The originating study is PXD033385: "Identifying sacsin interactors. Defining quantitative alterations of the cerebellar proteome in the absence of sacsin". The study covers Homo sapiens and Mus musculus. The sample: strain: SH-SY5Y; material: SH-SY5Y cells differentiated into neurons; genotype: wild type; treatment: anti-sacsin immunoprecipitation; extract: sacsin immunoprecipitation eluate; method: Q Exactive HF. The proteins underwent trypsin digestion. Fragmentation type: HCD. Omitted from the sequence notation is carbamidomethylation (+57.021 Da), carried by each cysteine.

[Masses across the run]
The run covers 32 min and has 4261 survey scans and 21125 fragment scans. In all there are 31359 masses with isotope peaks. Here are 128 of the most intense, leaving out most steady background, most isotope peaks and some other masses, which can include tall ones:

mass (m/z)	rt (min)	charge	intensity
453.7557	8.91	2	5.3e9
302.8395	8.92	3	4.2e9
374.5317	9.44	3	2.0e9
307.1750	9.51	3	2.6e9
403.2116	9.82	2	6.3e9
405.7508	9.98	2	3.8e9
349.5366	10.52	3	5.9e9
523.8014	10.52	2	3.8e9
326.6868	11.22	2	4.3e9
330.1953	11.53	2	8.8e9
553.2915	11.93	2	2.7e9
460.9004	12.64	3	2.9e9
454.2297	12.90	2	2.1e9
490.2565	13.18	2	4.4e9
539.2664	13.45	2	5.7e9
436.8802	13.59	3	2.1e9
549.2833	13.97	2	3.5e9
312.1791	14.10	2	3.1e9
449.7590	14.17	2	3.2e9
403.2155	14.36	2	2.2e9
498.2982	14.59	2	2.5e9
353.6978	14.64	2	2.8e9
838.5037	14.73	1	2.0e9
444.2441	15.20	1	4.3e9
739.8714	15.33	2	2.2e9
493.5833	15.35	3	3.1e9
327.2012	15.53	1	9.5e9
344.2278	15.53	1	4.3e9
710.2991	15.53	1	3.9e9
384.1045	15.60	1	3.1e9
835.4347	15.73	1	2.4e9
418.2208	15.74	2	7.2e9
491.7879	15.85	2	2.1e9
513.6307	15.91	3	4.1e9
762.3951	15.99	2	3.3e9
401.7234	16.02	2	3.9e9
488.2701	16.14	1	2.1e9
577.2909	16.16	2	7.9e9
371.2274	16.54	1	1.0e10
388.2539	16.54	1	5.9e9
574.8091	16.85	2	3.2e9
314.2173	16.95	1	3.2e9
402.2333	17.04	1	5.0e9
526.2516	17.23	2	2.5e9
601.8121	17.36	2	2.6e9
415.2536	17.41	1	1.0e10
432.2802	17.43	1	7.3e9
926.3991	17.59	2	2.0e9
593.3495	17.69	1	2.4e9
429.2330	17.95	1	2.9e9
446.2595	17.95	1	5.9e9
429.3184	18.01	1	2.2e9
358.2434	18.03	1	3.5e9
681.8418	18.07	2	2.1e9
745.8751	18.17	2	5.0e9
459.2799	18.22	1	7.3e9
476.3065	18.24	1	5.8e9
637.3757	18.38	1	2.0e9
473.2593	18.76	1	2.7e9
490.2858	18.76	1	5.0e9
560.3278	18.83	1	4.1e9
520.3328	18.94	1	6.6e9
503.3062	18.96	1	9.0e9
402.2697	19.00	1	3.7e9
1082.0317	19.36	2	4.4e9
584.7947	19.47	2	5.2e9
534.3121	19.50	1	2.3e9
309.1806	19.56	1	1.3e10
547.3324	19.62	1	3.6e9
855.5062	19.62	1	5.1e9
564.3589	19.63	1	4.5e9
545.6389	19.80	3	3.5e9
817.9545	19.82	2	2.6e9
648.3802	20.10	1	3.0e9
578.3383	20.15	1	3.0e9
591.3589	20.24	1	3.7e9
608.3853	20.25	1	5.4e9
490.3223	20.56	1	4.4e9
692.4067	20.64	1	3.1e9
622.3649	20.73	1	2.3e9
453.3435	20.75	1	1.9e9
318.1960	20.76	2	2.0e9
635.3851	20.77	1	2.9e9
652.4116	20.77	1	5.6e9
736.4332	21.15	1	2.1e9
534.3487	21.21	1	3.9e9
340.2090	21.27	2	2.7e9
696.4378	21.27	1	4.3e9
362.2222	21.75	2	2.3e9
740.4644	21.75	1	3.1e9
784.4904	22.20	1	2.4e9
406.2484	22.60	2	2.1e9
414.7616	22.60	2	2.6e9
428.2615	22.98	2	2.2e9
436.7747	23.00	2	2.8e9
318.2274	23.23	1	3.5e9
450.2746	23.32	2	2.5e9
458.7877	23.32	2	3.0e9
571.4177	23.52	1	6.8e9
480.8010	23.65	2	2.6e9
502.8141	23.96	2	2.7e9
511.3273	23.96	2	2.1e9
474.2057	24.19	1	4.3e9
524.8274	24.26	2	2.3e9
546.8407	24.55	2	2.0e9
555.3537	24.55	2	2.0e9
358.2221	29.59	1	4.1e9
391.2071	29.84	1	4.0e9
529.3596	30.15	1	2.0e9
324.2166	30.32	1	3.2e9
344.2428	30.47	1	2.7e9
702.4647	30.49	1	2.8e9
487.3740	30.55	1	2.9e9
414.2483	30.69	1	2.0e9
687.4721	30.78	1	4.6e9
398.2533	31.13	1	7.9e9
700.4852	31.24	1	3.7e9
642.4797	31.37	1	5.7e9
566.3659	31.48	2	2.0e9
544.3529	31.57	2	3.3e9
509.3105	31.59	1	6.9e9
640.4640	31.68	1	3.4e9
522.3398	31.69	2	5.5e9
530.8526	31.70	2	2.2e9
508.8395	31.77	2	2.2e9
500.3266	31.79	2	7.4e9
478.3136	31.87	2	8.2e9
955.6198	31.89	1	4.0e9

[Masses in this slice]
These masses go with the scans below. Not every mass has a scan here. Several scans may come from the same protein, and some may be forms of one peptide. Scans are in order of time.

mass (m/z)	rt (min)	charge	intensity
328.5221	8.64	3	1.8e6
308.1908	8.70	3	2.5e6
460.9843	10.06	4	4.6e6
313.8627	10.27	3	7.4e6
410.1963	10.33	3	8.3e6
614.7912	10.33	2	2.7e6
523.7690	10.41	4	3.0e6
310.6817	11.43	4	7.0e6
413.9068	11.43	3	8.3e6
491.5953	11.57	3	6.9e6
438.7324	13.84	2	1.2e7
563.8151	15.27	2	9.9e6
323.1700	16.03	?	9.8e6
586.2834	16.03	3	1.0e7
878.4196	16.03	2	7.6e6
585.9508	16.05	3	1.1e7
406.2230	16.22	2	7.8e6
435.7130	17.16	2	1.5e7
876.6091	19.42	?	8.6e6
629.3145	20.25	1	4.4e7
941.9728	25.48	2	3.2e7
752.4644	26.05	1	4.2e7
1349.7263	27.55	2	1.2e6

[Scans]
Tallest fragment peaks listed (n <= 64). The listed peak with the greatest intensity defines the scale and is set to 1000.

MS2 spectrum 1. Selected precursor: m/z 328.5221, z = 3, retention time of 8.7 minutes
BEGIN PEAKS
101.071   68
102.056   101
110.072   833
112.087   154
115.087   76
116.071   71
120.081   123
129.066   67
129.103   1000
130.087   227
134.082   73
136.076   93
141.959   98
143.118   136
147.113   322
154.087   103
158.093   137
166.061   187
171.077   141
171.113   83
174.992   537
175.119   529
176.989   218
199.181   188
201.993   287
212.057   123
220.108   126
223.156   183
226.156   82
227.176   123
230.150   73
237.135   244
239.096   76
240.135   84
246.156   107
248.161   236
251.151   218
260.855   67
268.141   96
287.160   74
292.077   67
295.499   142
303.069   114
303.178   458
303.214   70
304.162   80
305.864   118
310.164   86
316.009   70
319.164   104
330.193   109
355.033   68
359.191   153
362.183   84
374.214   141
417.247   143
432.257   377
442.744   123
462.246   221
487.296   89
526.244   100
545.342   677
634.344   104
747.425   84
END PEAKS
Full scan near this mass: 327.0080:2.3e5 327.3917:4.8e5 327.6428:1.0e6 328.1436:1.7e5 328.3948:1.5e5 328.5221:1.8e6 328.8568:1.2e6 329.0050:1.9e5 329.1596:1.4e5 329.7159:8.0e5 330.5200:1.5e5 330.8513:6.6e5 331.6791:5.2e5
Fragment assignments: 147.113 -> y1 | 248.161 -> y2 | 634.344 -> y5 | 747.425 -> y6 | 374.214 -> y6^2+ | 442.744 -> y7^2+ | 295.499 -> y7^3+ | 237.135 -> b2 | 240.135 -> b4^2+ | 129.103 -> y1-18 | 130.087 -> y1-17 | 230.150 -> y2-18 | 116.071 -> y2-17^2+ | 359.191 -> y3-18 | 102.056 -> imm E | 110.072 -> imm H
First choice: VHLEKETK
Match probability: 99%

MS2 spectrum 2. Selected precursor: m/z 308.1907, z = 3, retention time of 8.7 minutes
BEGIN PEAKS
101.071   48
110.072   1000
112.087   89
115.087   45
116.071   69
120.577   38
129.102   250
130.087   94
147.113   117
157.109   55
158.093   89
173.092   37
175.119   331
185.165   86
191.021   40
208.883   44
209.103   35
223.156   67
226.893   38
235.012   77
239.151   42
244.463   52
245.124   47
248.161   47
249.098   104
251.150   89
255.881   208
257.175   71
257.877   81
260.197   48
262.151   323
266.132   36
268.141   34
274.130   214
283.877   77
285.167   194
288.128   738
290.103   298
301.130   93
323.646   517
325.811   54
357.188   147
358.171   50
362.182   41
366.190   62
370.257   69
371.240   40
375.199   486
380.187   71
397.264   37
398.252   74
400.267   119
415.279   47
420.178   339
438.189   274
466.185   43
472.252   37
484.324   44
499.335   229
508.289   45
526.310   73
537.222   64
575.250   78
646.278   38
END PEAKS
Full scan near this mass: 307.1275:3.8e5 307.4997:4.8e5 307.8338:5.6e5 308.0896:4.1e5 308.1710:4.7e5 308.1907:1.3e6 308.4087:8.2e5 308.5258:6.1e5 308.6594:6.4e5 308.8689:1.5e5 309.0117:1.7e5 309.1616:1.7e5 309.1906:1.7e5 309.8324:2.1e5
Fragment assignments: 147.113 -> y1 | 260.197 -> y2 | 285.167 -> b2 | 398.252 -> b3 | 526.310 -> b4 | 129.102 -> y1-18 | 130.087 -> y1-17 | 508.289 -> y4-17 | 268.141 -> b2-17 | 257.175 -> a2 | 370.257 -> a3 | 101.071 -> imm Q | 110.072 -> imm H | 112.087 -> imm R-17
First choice: RQLQHLK
Match probability: 98%

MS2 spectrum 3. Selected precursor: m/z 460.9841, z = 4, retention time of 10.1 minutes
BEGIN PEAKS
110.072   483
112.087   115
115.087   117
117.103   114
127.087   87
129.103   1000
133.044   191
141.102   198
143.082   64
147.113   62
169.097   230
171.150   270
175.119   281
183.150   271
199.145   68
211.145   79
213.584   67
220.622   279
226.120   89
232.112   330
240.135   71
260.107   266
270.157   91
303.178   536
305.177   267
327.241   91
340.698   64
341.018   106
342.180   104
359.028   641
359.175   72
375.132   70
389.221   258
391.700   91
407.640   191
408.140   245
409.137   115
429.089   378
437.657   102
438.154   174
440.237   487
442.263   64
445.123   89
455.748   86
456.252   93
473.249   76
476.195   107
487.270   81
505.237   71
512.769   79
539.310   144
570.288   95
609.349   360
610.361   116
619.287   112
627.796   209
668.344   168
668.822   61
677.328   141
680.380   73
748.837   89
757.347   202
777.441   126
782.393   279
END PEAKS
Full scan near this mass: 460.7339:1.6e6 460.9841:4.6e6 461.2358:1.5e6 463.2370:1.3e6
Fragment assignments: 175.119 -> y1 | 303.178 -> y3 | 440.237 -> y4 | 220.622 -> y4^2+ | 539.310 -> y5 | 270.157 -> y5^2+ | 668.344 -> y6 | 782.393 -> y7 | 391.700 -> y7^2+ | 455.748 -> y8^2+ | 512.769 -> y9^2+ | 342.180 -> y9^3+ | 570.288 -> y10^2+ | 627.796 -> y11^2+ | 677.328 -> y12^2+ | 757.347 -> y13^2+ | 505.237 -> y13^3+ | 327.241 -> b3 | 487.270 -> b4 | 619.287 -> y11-17^2+ | 668.822 -> y12-17^2+ | 748.837 -> y13-17^2+ | 211.145 -> b2-17 | 359.175 -> VVC internal | 375.132 -> CVD internal | 110.072 -> imm H | 112.087 -> imm R-17 | 133.044 -> imm C(cam) | 456.252 -> y8^2+ 13C
First choice: KVVCVDDNKNEVHGAR selected as M+1
Match probability: 99%

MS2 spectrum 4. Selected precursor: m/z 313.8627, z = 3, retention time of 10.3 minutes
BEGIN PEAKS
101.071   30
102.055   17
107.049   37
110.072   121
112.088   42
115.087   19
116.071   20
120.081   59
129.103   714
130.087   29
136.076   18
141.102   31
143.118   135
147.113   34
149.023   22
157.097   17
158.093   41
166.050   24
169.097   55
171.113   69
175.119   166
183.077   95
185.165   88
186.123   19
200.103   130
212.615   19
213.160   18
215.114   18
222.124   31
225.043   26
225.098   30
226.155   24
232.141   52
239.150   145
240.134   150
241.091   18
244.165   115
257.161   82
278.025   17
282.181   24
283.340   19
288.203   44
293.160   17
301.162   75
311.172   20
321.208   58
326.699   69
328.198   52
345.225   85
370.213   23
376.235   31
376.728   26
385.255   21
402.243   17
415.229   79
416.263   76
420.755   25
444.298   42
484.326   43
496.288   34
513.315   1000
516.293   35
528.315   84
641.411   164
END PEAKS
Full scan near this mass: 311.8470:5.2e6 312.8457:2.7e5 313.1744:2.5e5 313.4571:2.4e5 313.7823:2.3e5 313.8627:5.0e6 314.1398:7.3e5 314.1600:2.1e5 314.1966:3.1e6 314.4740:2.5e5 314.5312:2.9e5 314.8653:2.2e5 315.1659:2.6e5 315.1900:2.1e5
Fragment assignments: 175.119 -> y1 | 232.141 -> y2 | 345.225 -> y3 | 416.263 -> y4 | 513.315 -> y5 | 257.161 -> y5^2+ | 641.411 -> y6 | 321.208 -> y6^2+ | 420.755 -> y8^2+ | 171.113 -> b2 | 158.093 -> y1-17 | 215.114 -> y2-17 | 328.198 -> y3-17 | 496.288 -> y5-17 | 376.728 -> y7-17^2+ | 143.118 -> a2 | 141.102 -> PA-28 internal | 169.097 -> PA internal | 200.103 -> AQ internal | 226.155 -> KP internal | 282.181 -> PAL internal | 101.071 -> imm Q | 112.088 -> imm R-17
First choice: VAQKPALGR
Match probability: 99%

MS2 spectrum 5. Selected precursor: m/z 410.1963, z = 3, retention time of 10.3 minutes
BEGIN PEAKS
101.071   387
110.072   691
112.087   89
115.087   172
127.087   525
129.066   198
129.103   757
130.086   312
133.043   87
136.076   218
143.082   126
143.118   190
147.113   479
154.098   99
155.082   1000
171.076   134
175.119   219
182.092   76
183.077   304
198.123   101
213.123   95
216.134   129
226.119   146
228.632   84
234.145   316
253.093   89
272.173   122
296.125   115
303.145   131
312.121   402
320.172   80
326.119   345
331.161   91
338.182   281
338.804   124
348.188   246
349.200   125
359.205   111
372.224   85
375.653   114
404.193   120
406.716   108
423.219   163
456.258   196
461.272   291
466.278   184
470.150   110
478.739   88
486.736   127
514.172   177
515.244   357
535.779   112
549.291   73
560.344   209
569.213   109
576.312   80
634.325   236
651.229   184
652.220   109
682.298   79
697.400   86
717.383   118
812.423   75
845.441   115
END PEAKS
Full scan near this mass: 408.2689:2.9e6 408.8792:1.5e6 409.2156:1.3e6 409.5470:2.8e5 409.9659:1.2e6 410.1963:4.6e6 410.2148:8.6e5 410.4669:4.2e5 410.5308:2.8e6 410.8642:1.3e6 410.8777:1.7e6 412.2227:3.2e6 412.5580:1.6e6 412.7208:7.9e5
Fragment assignments: 147.113 -> y1 | 234.145 -> y2 | 348.188 -> y3 | 461.272 -> y4 | 560.344 -> y5 | 697.400 -> y6 | 349.200 -> y6^2+ | 812.423 -> y7 | 406.716 -> y7^2+ | 486.736 -> y8^2+ | 515.244 -> y9^2+ | 129.103 -> y1-18 | 130.086 -> y1-17 | 216.134 -> y2-18 | 331.161 -> y3-17 | 182.092 -> b2-18 | 183.077 -> b2-17 | 514.172 -> b5-18 | 651.229 -> b6-18 | 652.220 -> b6-17 | 326.119 -> b6-18^2+ | 375.653 -> b7-18^2+ | 101.071 -> a1 | 404.193 -> precursor-18^3+ | 129.066 -> AG internal | 253.093 -> DH internal | 110.072 -> imm H | 133.043 -> imm C(cam)
First choice: QAGCDHVLNSK
Match probability: 99%

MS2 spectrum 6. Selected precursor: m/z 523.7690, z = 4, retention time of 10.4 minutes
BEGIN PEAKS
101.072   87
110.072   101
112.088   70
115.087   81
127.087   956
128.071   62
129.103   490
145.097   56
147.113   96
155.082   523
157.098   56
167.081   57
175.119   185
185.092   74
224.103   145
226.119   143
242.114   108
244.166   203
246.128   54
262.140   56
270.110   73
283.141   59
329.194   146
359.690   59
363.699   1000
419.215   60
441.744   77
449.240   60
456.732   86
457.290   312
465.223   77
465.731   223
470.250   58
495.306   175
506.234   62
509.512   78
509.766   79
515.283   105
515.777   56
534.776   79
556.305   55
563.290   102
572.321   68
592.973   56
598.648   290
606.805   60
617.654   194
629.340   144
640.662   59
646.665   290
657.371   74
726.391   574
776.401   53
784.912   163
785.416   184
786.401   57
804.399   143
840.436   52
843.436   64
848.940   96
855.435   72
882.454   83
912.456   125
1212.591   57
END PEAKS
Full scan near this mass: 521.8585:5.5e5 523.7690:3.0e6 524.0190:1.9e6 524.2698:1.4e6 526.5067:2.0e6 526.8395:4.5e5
Fragment assignments: 175.119 -> y1 | 329.194 -> y3 | 572.321 -> y6 | 629.340 -> y7 | 855.435 -> b9 | 912.456 -> b10 | 456.732 -> b10^2+ | 419.215 -> b9-18^2+ | 112.088 -> imm R-17
First choice: GEKGDTGLPGPQ[+0.9840]GIPGGVGSPGR selected as M+1
Match probability: 40%
Could also be: GEKGDTGLPGPQGIPGGVGSPGR selected as M+2, 5%
Deamidation and a 13C precursor both add about 1 Da.

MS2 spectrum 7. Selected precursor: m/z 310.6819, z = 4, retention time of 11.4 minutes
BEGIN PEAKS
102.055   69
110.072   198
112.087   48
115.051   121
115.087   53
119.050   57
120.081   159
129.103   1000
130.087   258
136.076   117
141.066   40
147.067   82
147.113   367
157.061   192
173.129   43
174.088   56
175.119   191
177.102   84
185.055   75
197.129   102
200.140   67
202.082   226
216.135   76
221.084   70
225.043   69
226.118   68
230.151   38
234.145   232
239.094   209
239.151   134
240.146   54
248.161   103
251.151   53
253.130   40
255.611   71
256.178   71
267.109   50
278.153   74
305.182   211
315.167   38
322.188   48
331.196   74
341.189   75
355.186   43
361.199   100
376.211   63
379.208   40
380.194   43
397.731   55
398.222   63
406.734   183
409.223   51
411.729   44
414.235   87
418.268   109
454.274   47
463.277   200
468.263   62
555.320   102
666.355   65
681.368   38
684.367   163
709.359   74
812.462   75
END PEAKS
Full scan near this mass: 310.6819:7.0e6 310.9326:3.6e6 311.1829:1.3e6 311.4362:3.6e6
Fragment assignments: 147.113 -> y1 | 234.145 -> y2 | 305.182 -> y3 | 418.268 -> y4 | 555.320 -> y5 | 684.367 -> y6 | 812.462 -> y7 | 406.734 -> y7^2+ | 463.277 -> y8^2+ | 376.211 -> y10^3+ | 315.167 -> b3 | 411.729 -> b7^2+ | 129.103 -> y1-18 | 130.087 -> y1-17 | 216.135 -> y2-18 | 666.355 -> y6-18 | 397.731 -> y7-18^2+ | 398.222 -> y7-17^2+ | 454.274 -> y8-18^2+ | 173.129 -> a2 | 322.188 -> HLA internal | 380.194 -> EHL internal | 102.055 -> imm E | 110.072 -> imm H
First choice: ISNLKEHLASK
Match probability: 99%

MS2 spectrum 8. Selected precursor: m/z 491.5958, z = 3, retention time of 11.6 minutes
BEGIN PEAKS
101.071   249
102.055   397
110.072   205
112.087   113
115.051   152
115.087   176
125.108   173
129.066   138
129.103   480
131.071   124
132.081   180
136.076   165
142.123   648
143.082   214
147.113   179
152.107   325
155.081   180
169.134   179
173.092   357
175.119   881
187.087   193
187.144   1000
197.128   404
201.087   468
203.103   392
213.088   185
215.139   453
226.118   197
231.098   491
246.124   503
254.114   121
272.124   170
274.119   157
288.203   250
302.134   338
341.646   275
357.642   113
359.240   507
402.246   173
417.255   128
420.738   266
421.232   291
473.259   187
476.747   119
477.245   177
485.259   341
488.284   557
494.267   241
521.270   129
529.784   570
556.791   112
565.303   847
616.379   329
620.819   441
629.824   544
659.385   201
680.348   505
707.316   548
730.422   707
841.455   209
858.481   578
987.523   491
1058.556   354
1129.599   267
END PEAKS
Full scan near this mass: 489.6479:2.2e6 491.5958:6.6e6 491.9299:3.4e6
Fragment assignments: 175.119 -> y1 | 288.203 -> y2 | 359.240 -> y3 | 488.284 -> y4 | 616.379 -> y5 | 730.422 -> y6 | 858.481 -> y7 | 987.523 -> y8 | 494.267 -> y8^2+ | 1058.556 -> y9 | 529.784 -> y9^2+ | 1129.599 -> y10 | 565.303 -> y10^2+ | 629.824 -> y11^2+ | 680.348 -> y12^2+ | 215.139 -> b2 | 841.455 -> y7-17 | 420.738 -> y7-18^2+ | 421.232 -> y7-17^2+ | 485.259 -> y8-18^2+ | 521.270 -> y9-17^2+ | 556.791 -> y10-17^2+ | 620.819 -> y11-18^2+ | 197.128 -> b2-18 | 187.144 -> a2 | 115.087 -> AA-28 internal | 143.082 -> AA internal | 173.092 -> EA-28 internal | 201.087 -> EA internal | 203.103 -> TE-28 internal | 213.088 -> TE-18 internal | 231.098 -> TE internal | 254.114 -> EAA-18 internal | 272.124 -> EAA internal | 302.134 -> TEA internal | 101.071 -> imm Q | 102.055 -> imm E | 112.087 -> imm R-17
First choice: LTEAAEQNKEAIR
Match probability: 99%

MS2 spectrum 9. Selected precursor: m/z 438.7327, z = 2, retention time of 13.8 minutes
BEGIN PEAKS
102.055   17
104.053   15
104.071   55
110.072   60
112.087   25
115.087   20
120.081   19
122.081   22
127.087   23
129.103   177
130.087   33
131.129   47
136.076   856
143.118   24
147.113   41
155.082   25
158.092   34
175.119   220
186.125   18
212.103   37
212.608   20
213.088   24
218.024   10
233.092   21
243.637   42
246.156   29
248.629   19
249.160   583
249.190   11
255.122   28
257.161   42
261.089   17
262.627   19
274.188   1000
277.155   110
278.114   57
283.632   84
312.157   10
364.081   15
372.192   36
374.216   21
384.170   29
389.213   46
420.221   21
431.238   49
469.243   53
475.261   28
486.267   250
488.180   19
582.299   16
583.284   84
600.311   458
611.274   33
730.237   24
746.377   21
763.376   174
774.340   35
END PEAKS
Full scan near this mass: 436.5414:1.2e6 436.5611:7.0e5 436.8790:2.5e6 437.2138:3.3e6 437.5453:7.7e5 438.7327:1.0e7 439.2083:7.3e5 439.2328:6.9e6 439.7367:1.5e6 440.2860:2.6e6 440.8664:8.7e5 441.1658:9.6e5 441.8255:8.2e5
Fragment assignments: 175.119 -> y1 | 274.188 -> y2 | 389.213 -> y3 | 486.267 -> y4 | 243.637 -> y4^2+ | 600.311 -> y5 | 763.376 -> y6 | 277.155 -> b2 | 158.092 -> y1-17 | 257.161 -> y2-17 | 372.192 -> y3-17 | 469.243 -> y4-17 | 582.299 -> y5-18 | 583.284 -> y5-17 | 249.160 -> a2 | 212.103 -> NP internal | 213.088 -> PD internal | 278.114 -> YN internal | 312.157 -> PDV internal | 112.087 -> imm R-17 | 136.076 -> imm Y
First choice: LYNPDVR
Match probability: 99%

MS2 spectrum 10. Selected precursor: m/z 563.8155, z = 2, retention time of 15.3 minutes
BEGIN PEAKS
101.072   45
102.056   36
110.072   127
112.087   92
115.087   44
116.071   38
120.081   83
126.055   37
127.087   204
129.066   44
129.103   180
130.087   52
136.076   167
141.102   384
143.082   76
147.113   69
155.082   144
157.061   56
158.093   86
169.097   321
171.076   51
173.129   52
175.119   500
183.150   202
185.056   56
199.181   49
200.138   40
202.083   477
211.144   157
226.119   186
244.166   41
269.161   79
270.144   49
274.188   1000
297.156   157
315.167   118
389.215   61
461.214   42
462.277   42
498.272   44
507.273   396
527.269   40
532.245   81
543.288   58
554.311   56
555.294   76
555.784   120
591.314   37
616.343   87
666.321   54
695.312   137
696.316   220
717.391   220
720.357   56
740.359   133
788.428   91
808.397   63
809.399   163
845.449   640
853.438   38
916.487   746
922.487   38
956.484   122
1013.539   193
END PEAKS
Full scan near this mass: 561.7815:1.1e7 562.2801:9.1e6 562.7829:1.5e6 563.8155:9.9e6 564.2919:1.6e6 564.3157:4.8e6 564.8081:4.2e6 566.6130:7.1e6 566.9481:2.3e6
Fragment assignments: 175.119 -> y1 | 274.188 -> y2 | 389.215 -> y3 | 616.343 -> y5 | 717.391 -> y6 | 788.428 -> y7 | 845.449 -> y8 | 916.487 -> y9 | 1013.539 -> y10 | 507.273 -> y10^2+ | 211.144 -> b2 | 853.438 -> b9 | 158.093 -> y1-17 | 498.272 -> y10-18^2+ | 183.150 -> a2 | 101.072 -> AG-28 internal | 129.066 -> AG internal | 141.102 -> PA-28 internal | 169.097 -> PA internal | 226.119 -> PAG internal | 297.156 -> PAGA internal | 112.087 -> imm R-17
First choice: IPAGATNIDVR
Match probability: 99%

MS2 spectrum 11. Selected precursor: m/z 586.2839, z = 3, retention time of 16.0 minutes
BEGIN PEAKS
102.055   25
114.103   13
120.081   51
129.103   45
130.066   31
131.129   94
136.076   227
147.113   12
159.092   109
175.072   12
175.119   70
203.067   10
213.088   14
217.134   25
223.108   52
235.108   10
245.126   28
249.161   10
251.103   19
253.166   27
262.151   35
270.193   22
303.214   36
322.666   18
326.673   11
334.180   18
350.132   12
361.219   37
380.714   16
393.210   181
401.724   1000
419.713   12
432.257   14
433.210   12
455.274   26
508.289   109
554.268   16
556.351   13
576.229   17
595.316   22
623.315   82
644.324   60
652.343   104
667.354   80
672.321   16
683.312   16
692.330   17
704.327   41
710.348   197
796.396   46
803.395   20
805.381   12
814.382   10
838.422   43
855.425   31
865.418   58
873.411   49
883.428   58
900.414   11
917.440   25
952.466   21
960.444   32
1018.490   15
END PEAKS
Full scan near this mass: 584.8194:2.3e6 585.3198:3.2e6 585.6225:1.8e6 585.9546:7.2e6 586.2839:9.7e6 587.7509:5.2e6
Fragment assignments: 175.119 -> y1 | 303.214 -> y2 | 432.257 -> y3 | 595.316 -> y4 | 652.343 -> y5 | 326.673 -> y5^2+ | 838.422 -> y6 | 419.713 -> y6^2+ | 814.382 -> y13^2+ | 704.327 -> b6 | 803.395 -> b7 | 683.312 -> y11-18^2+ | 900.414 -> b8-18 | 576.229 -> PFSED internal | 102.055 -> imm E | 120.081 -> imm F | 136.076 -> imm Y | 159.092 -> imm W
First choice: KPFSEDVN[+0.9840]WGYEKR selected as M+1
Match probability: 70%
Could also be: KPFSEDVNWGYEKR selected as M+2, 20%
Deamidation and a 13C precursor both add about 1 Da.

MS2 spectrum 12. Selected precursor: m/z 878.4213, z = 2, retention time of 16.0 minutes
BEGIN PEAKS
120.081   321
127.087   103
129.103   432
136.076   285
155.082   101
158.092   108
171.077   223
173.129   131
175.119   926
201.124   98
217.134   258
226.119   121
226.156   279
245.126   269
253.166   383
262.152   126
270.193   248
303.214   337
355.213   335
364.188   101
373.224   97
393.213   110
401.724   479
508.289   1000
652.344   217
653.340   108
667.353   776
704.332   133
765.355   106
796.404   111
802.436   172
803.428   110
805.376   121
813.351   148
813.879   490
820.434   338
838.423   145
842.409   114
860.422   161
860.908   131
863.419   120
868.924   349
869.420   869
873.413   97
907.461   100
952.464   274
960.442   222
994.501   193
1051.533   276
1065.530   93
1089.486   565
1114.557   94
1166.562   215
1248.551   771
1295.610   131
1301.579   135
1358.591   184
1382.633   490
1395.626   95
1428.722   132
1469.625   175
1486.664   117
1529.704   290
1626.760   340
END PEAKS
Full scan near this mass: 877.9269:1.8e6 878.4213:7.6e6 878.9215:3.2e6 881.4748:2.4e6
Fragment assignments: 175.119 -> y1 | 303.214 -> y2 | 652.344 -> y5 | 838.423 -> y6 | 952.464 -> y7 | 1051.533 -> y8 | 1166.562 -> y9 | 1295.610 -> y10 | 1382.633 -> y11 | 1529.704 -> y12 | 765.355 -> y12^2+ | 1626.760 -> y13 | 813.879 -> y13^2+ | 226.156 -> b2 | 373.224 -> b3 | 704.332 -> b6 | 158.092 -> y1-17 | 805.376 -> y13-17^2+ | 355.213 -> b3-18 | 868.924 -> precursor-18^2+ | 869.420 -> precursor-17^2+ | 217.134 -> PF-28 internal | 245.126 -> PF internal | 120.081 -> imm F | 136.076 -> imm Y
First choice: KPFSEDVNWGYEKR selected as M+1
Match probability: 90%

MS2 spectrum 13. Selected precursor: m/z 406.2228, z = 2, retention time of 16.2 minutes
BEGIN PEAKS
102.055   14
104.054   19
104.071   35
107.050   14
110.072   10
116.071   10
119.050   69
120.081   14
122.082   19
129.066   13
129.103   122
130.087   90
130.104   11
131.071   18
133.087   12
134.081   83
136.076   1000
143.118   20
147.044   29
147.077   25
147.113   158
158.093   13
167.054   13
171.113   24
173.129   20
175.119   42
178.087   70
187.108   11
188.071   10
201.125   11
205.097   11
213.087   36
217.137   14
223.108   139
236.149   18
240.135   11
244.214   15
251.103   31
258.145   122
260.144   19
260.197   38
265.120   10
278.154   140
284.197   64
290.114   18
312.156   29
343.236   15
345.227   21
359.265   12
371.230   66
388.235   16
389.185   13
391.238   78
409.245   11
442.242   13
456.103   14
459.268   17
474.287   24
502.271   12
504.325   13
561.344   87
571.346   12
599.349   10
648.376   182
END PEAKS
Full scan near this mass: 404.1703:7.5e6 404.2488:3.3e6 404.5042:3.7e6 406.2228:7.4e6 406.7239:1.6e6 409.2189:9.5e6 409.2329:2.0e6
Fragment assignments: 147.113 -> y1 | 278.154 -> y2 | 391.238 -> y3 | 504.325 -> y4 | 561.344 -> y5 | 648.376 -> y6 | 251.103 -> b2 | 129.103 -> y1-18 | 130.087 -> y1-17 | 260.144 -> y2-18 | 290.114 -> b3-18 | 223.108 -> a2 | 143.118 -> GI-28 internal | 171.113 -> GI internal | 240.135 -> SGI-18 internal | 258.145 -> SGI internal | 284.197 -> GIL internal | 371.230 -> SGIL internal | 104.054 -> imm M | 136.076 -> imm Y | 130.104 -> y1-18 13C
First choice: YSGILMK
Match probability: 99%

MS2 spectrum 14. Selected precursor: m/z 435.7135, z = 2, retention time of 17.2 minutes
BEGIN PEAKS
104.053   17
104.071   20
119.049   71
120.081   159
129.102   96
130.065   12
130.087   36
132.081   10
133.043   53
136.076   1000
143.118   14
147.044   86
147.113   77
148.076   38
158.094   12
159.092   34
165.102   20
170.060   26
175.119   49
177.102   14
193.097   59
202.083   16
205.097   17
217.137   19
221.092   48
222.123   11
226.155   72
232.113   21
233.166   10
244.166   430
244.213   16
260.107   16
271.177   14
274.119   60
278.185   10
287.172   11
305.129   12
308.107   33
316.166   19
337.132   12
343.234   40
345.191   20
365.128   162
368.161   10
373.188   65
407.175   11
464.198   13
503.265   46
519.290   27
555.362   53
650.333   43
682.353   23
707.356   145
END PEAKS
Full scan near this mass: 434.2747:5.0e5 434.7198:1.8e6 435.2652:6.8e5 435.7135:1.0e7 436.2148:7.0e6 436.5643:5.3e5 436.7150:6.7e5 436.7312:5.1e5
Fragment assignments: 147.113 -> y1 | 244.166 -> y2 | 343.234 -> y3 | 503.265 -> y4 | 650.333 -> y5 | 707.356 -> y6 | 221.092 -> b2 | 368.161 -> b3 | 129.102 -> y1-18 | 130.087 -> y1-17 | 226.155 -> y2-18 | 193.097 -> a2 | 177.102 -> GF-28 internal | 205.097 -> GF internal | 232.113 -> CV-28 internal | 260.107 -> CV internal | 308.107 -> FC internal | 365.128 -> GFC internal | 407.175 -> FCV internal | 464.198 -> GFCV internal | 120.081 -> imm F | 133.043 -> imm C(cam) | 136.076 -> imm Y
First choice: YGFCVPK
Match probability: 99%

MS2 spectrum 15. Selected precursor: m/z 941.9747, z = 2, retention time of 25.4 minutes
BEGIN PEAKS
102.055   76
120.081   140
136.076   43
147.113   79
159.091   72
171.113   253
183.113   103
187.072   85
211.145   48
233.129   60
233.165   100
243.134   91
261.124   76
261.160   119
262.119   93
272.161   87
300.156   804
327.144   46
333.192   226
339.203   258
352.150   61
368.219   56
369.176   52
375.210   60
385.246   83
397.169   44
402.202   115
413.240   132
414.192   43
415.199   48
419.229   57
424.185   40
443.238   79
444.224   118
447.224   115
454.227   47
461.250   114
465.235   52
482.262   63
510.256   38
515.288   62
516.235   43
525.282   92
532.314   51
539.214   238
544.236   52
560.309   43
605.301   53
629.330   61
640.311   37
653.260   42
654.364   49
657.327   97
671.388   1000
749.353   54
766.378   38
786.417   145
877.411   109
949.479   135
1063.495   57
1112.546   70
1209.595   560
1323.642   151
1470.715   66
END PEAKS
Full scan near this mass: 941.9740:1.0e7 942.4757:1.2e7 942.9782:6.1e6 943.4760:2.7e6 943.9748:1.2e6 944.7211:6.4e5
Fragment assignments: 147.113 -> y1 | 333.192 -> y2 | 461.250 -> y3 | 671.388 -> y5 | 786.417 -> y6 | 949.479 -> y7 | 1112.546 -> y8 | 1209.595 -> y9 | 605.301 -> y9^2+ | 1323.642 -> y10 | 1470.715 -> y11 | 171.113 -> b2 | 300.156 -> b3 | 413.240 -> b4 | 560.309 -> b5 | 443.238 -> y3-18 | 444.224 -> y3-17 | 654.364 -> y5-17 | 657.327 -> b6-17 | 272.161 -> a3 | 385.246 -> a4 | 532.314 -> a5 | 187.072 -> GE internal | 211.145 -> PL internal | 233.129 -> PY-28 internal | 233.165 -> LF-28 internal | 243.134 -> EL internal | 261.124 -> PY internal | 261.160 -> LF internal | 262.119 -> FN internal | 339.203 -> PLQ internal | 424.185 -> PYY internal | 447.224 -> GELF internal | 454.227 -> DPLQ internal | 525.282 -> PLQW internal | 539.214 -> PYYD internal | 749.353 -> PYYDPL internal | 102.055 -> imm E | 120.081 -> imm F | 136.076 -> imm Y | 159.091 -> imm W
First choice: LGELFNPYYDPLQWK
Match probability: 99%

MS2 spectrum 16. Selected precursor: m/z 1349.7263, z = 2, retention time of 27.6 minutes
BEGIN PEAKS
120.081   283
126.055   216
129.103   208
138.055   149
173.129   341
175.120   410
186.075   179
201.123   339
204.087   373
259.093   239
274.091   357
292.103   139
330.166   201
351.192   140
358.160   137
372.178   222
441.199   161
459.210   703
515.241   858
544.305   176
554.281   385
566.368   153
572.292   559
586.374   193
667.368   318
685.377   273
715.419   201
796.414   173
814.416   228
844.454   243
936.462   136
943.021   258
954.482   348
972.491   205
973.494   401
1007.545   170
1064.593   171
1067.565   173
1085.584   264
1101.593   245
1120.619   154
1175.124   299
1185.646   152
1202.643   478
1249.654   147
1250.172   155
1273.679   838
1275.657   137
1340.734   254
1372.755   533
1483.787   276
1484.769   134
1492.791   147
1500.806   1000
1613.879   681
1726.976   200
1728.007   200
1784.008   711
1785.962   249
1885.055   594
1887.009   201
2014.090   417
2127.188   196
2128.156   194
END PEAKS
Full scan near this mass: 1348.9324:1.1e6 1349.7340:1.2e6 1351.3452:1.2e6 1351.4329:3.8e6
Fragment assignments: 175.120 -> y1 | 586.374 -> y5 | 715.419 -> y6 | 844.454 -> y7 | 973.494 -> y8 | 1101.593 -> y9 | 1202.643 -> y10 | 1273.679 -> y11 | 1372.755 -> y12 | 1500.806 -> y13 | 1613.879 -> y14 | 1726.976 -> y15 | 1784.008 -> y16 | 1885.055 -> y17 | 943.021 -> y17^2+ | 2014.090 -> y18 | 1007.545 -> y18^2+ | 2127.188 -> y19 | 1120.619 -> y20^2+ | 1249.654 -> y22^2+ | 201.123 -> b2 | 330.166 -> b3 | 459.210 -> b4 | 572.292 -> b5 | 685.377 -> b6 | 814.416 -> b7 | 972.491 -> b9 | 1085.584 -> b10 | 1483.787 -> y13-17 | 441.199 -> b4-18 | 554.281 -> b5-18 | 667.368 -> b6-18 | 796.414 -> b7-18 | 954.482 -> b9-18 | 1067.565 -> b10-18 | 173.129 -> a2 | 1340.734 -> precursor-18^2+ | 259.093 -> EE internal | 358.160 -> VEE internal | 372.178 -> EEL internal
First choice: TVEELLETGLIQVATKEEELNAIR
Match probability: 99%

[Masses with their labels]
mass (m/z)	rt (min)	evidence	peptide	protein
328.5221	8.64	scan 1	VHLEKETK	NEFM
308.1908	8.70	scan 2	RQLQHLK	PALM
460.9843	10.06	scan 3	KVVCVDDNKNEVHGAR selected as M+1	ADAMTS9
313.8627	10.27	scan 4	VAQKPALGR	SYNPO
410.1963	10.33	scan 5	QAGCDHVLNSK	ADAMTS9 (or a close relative)
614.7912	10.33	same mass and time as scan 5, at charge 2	QAGCDHVLNSK	ADAMTS9 (or a close relative)
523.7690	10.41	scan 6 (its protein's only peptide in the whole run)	GEKGDTGLPGPQ[+0.9840]GIPGGVGSPGR selected as M+1 (only a guess)	COL14A1, if the peptide is right (rests on one peptide)
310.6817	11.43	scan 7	ISNLKEHLASK	RAI14
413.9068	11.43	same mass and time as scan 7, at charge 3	ISNLKEHLASK	RAI14
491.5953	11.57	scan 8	LTEAAEQNKEAIR	NEFM
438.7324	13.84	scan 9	LYNPDVR	ADAMTS9 (or a close relative)
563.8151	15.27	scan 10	IPAGATNIDVR	ADAMTS9
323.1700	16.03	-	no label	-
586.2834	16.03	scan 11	KPFSEDVN[+0.9840]WGYEKR selected as M+1 (uncertain)	CHGB
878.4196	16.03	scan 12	KPFSEDVNWGYEKR selected as M+1	CHGB
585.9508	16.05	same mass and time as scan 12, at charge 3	KPFSEDVNWGYEKR selected as M+1	CHGB
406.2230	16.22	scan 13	YSGILMK	ADAMTS9
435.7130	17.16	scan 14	YGFCVPK	ADAMTS9
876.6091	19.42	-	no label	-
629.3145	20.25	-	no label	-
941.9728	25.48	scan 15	LGELFNPYYDPLQWK	CHGB
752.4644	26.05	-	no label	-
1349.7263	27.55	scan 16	TVEELLETGLIQVATKEEELNAIR	KTN1

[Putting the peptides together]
- Scans 1 and 8: 2 peptides of Neurofilament medium polypeptide (NEFM, P07197). These scans cover residues 299-311 and 755-762 of its 916 residues.
- Scans 3, 5, 9, 10, 13 and 14: 6 peptides of A disintegrin and metalloproteinase with thrombospondin motifs 9 (ADAMTS9, Q9P2N4). These scans cover residues 574-580, 677-683, 726-736, 772-782, 859-865 and 1579-1594 of its 1935 residues. 2 of the peptides could also come from a close relative.
- Scans 11, 12 and 15: 2 peptides of Secretogranin-1 (CHGB, P05060). These scans cover residues 518-532 and 574-587 of its 677 residues.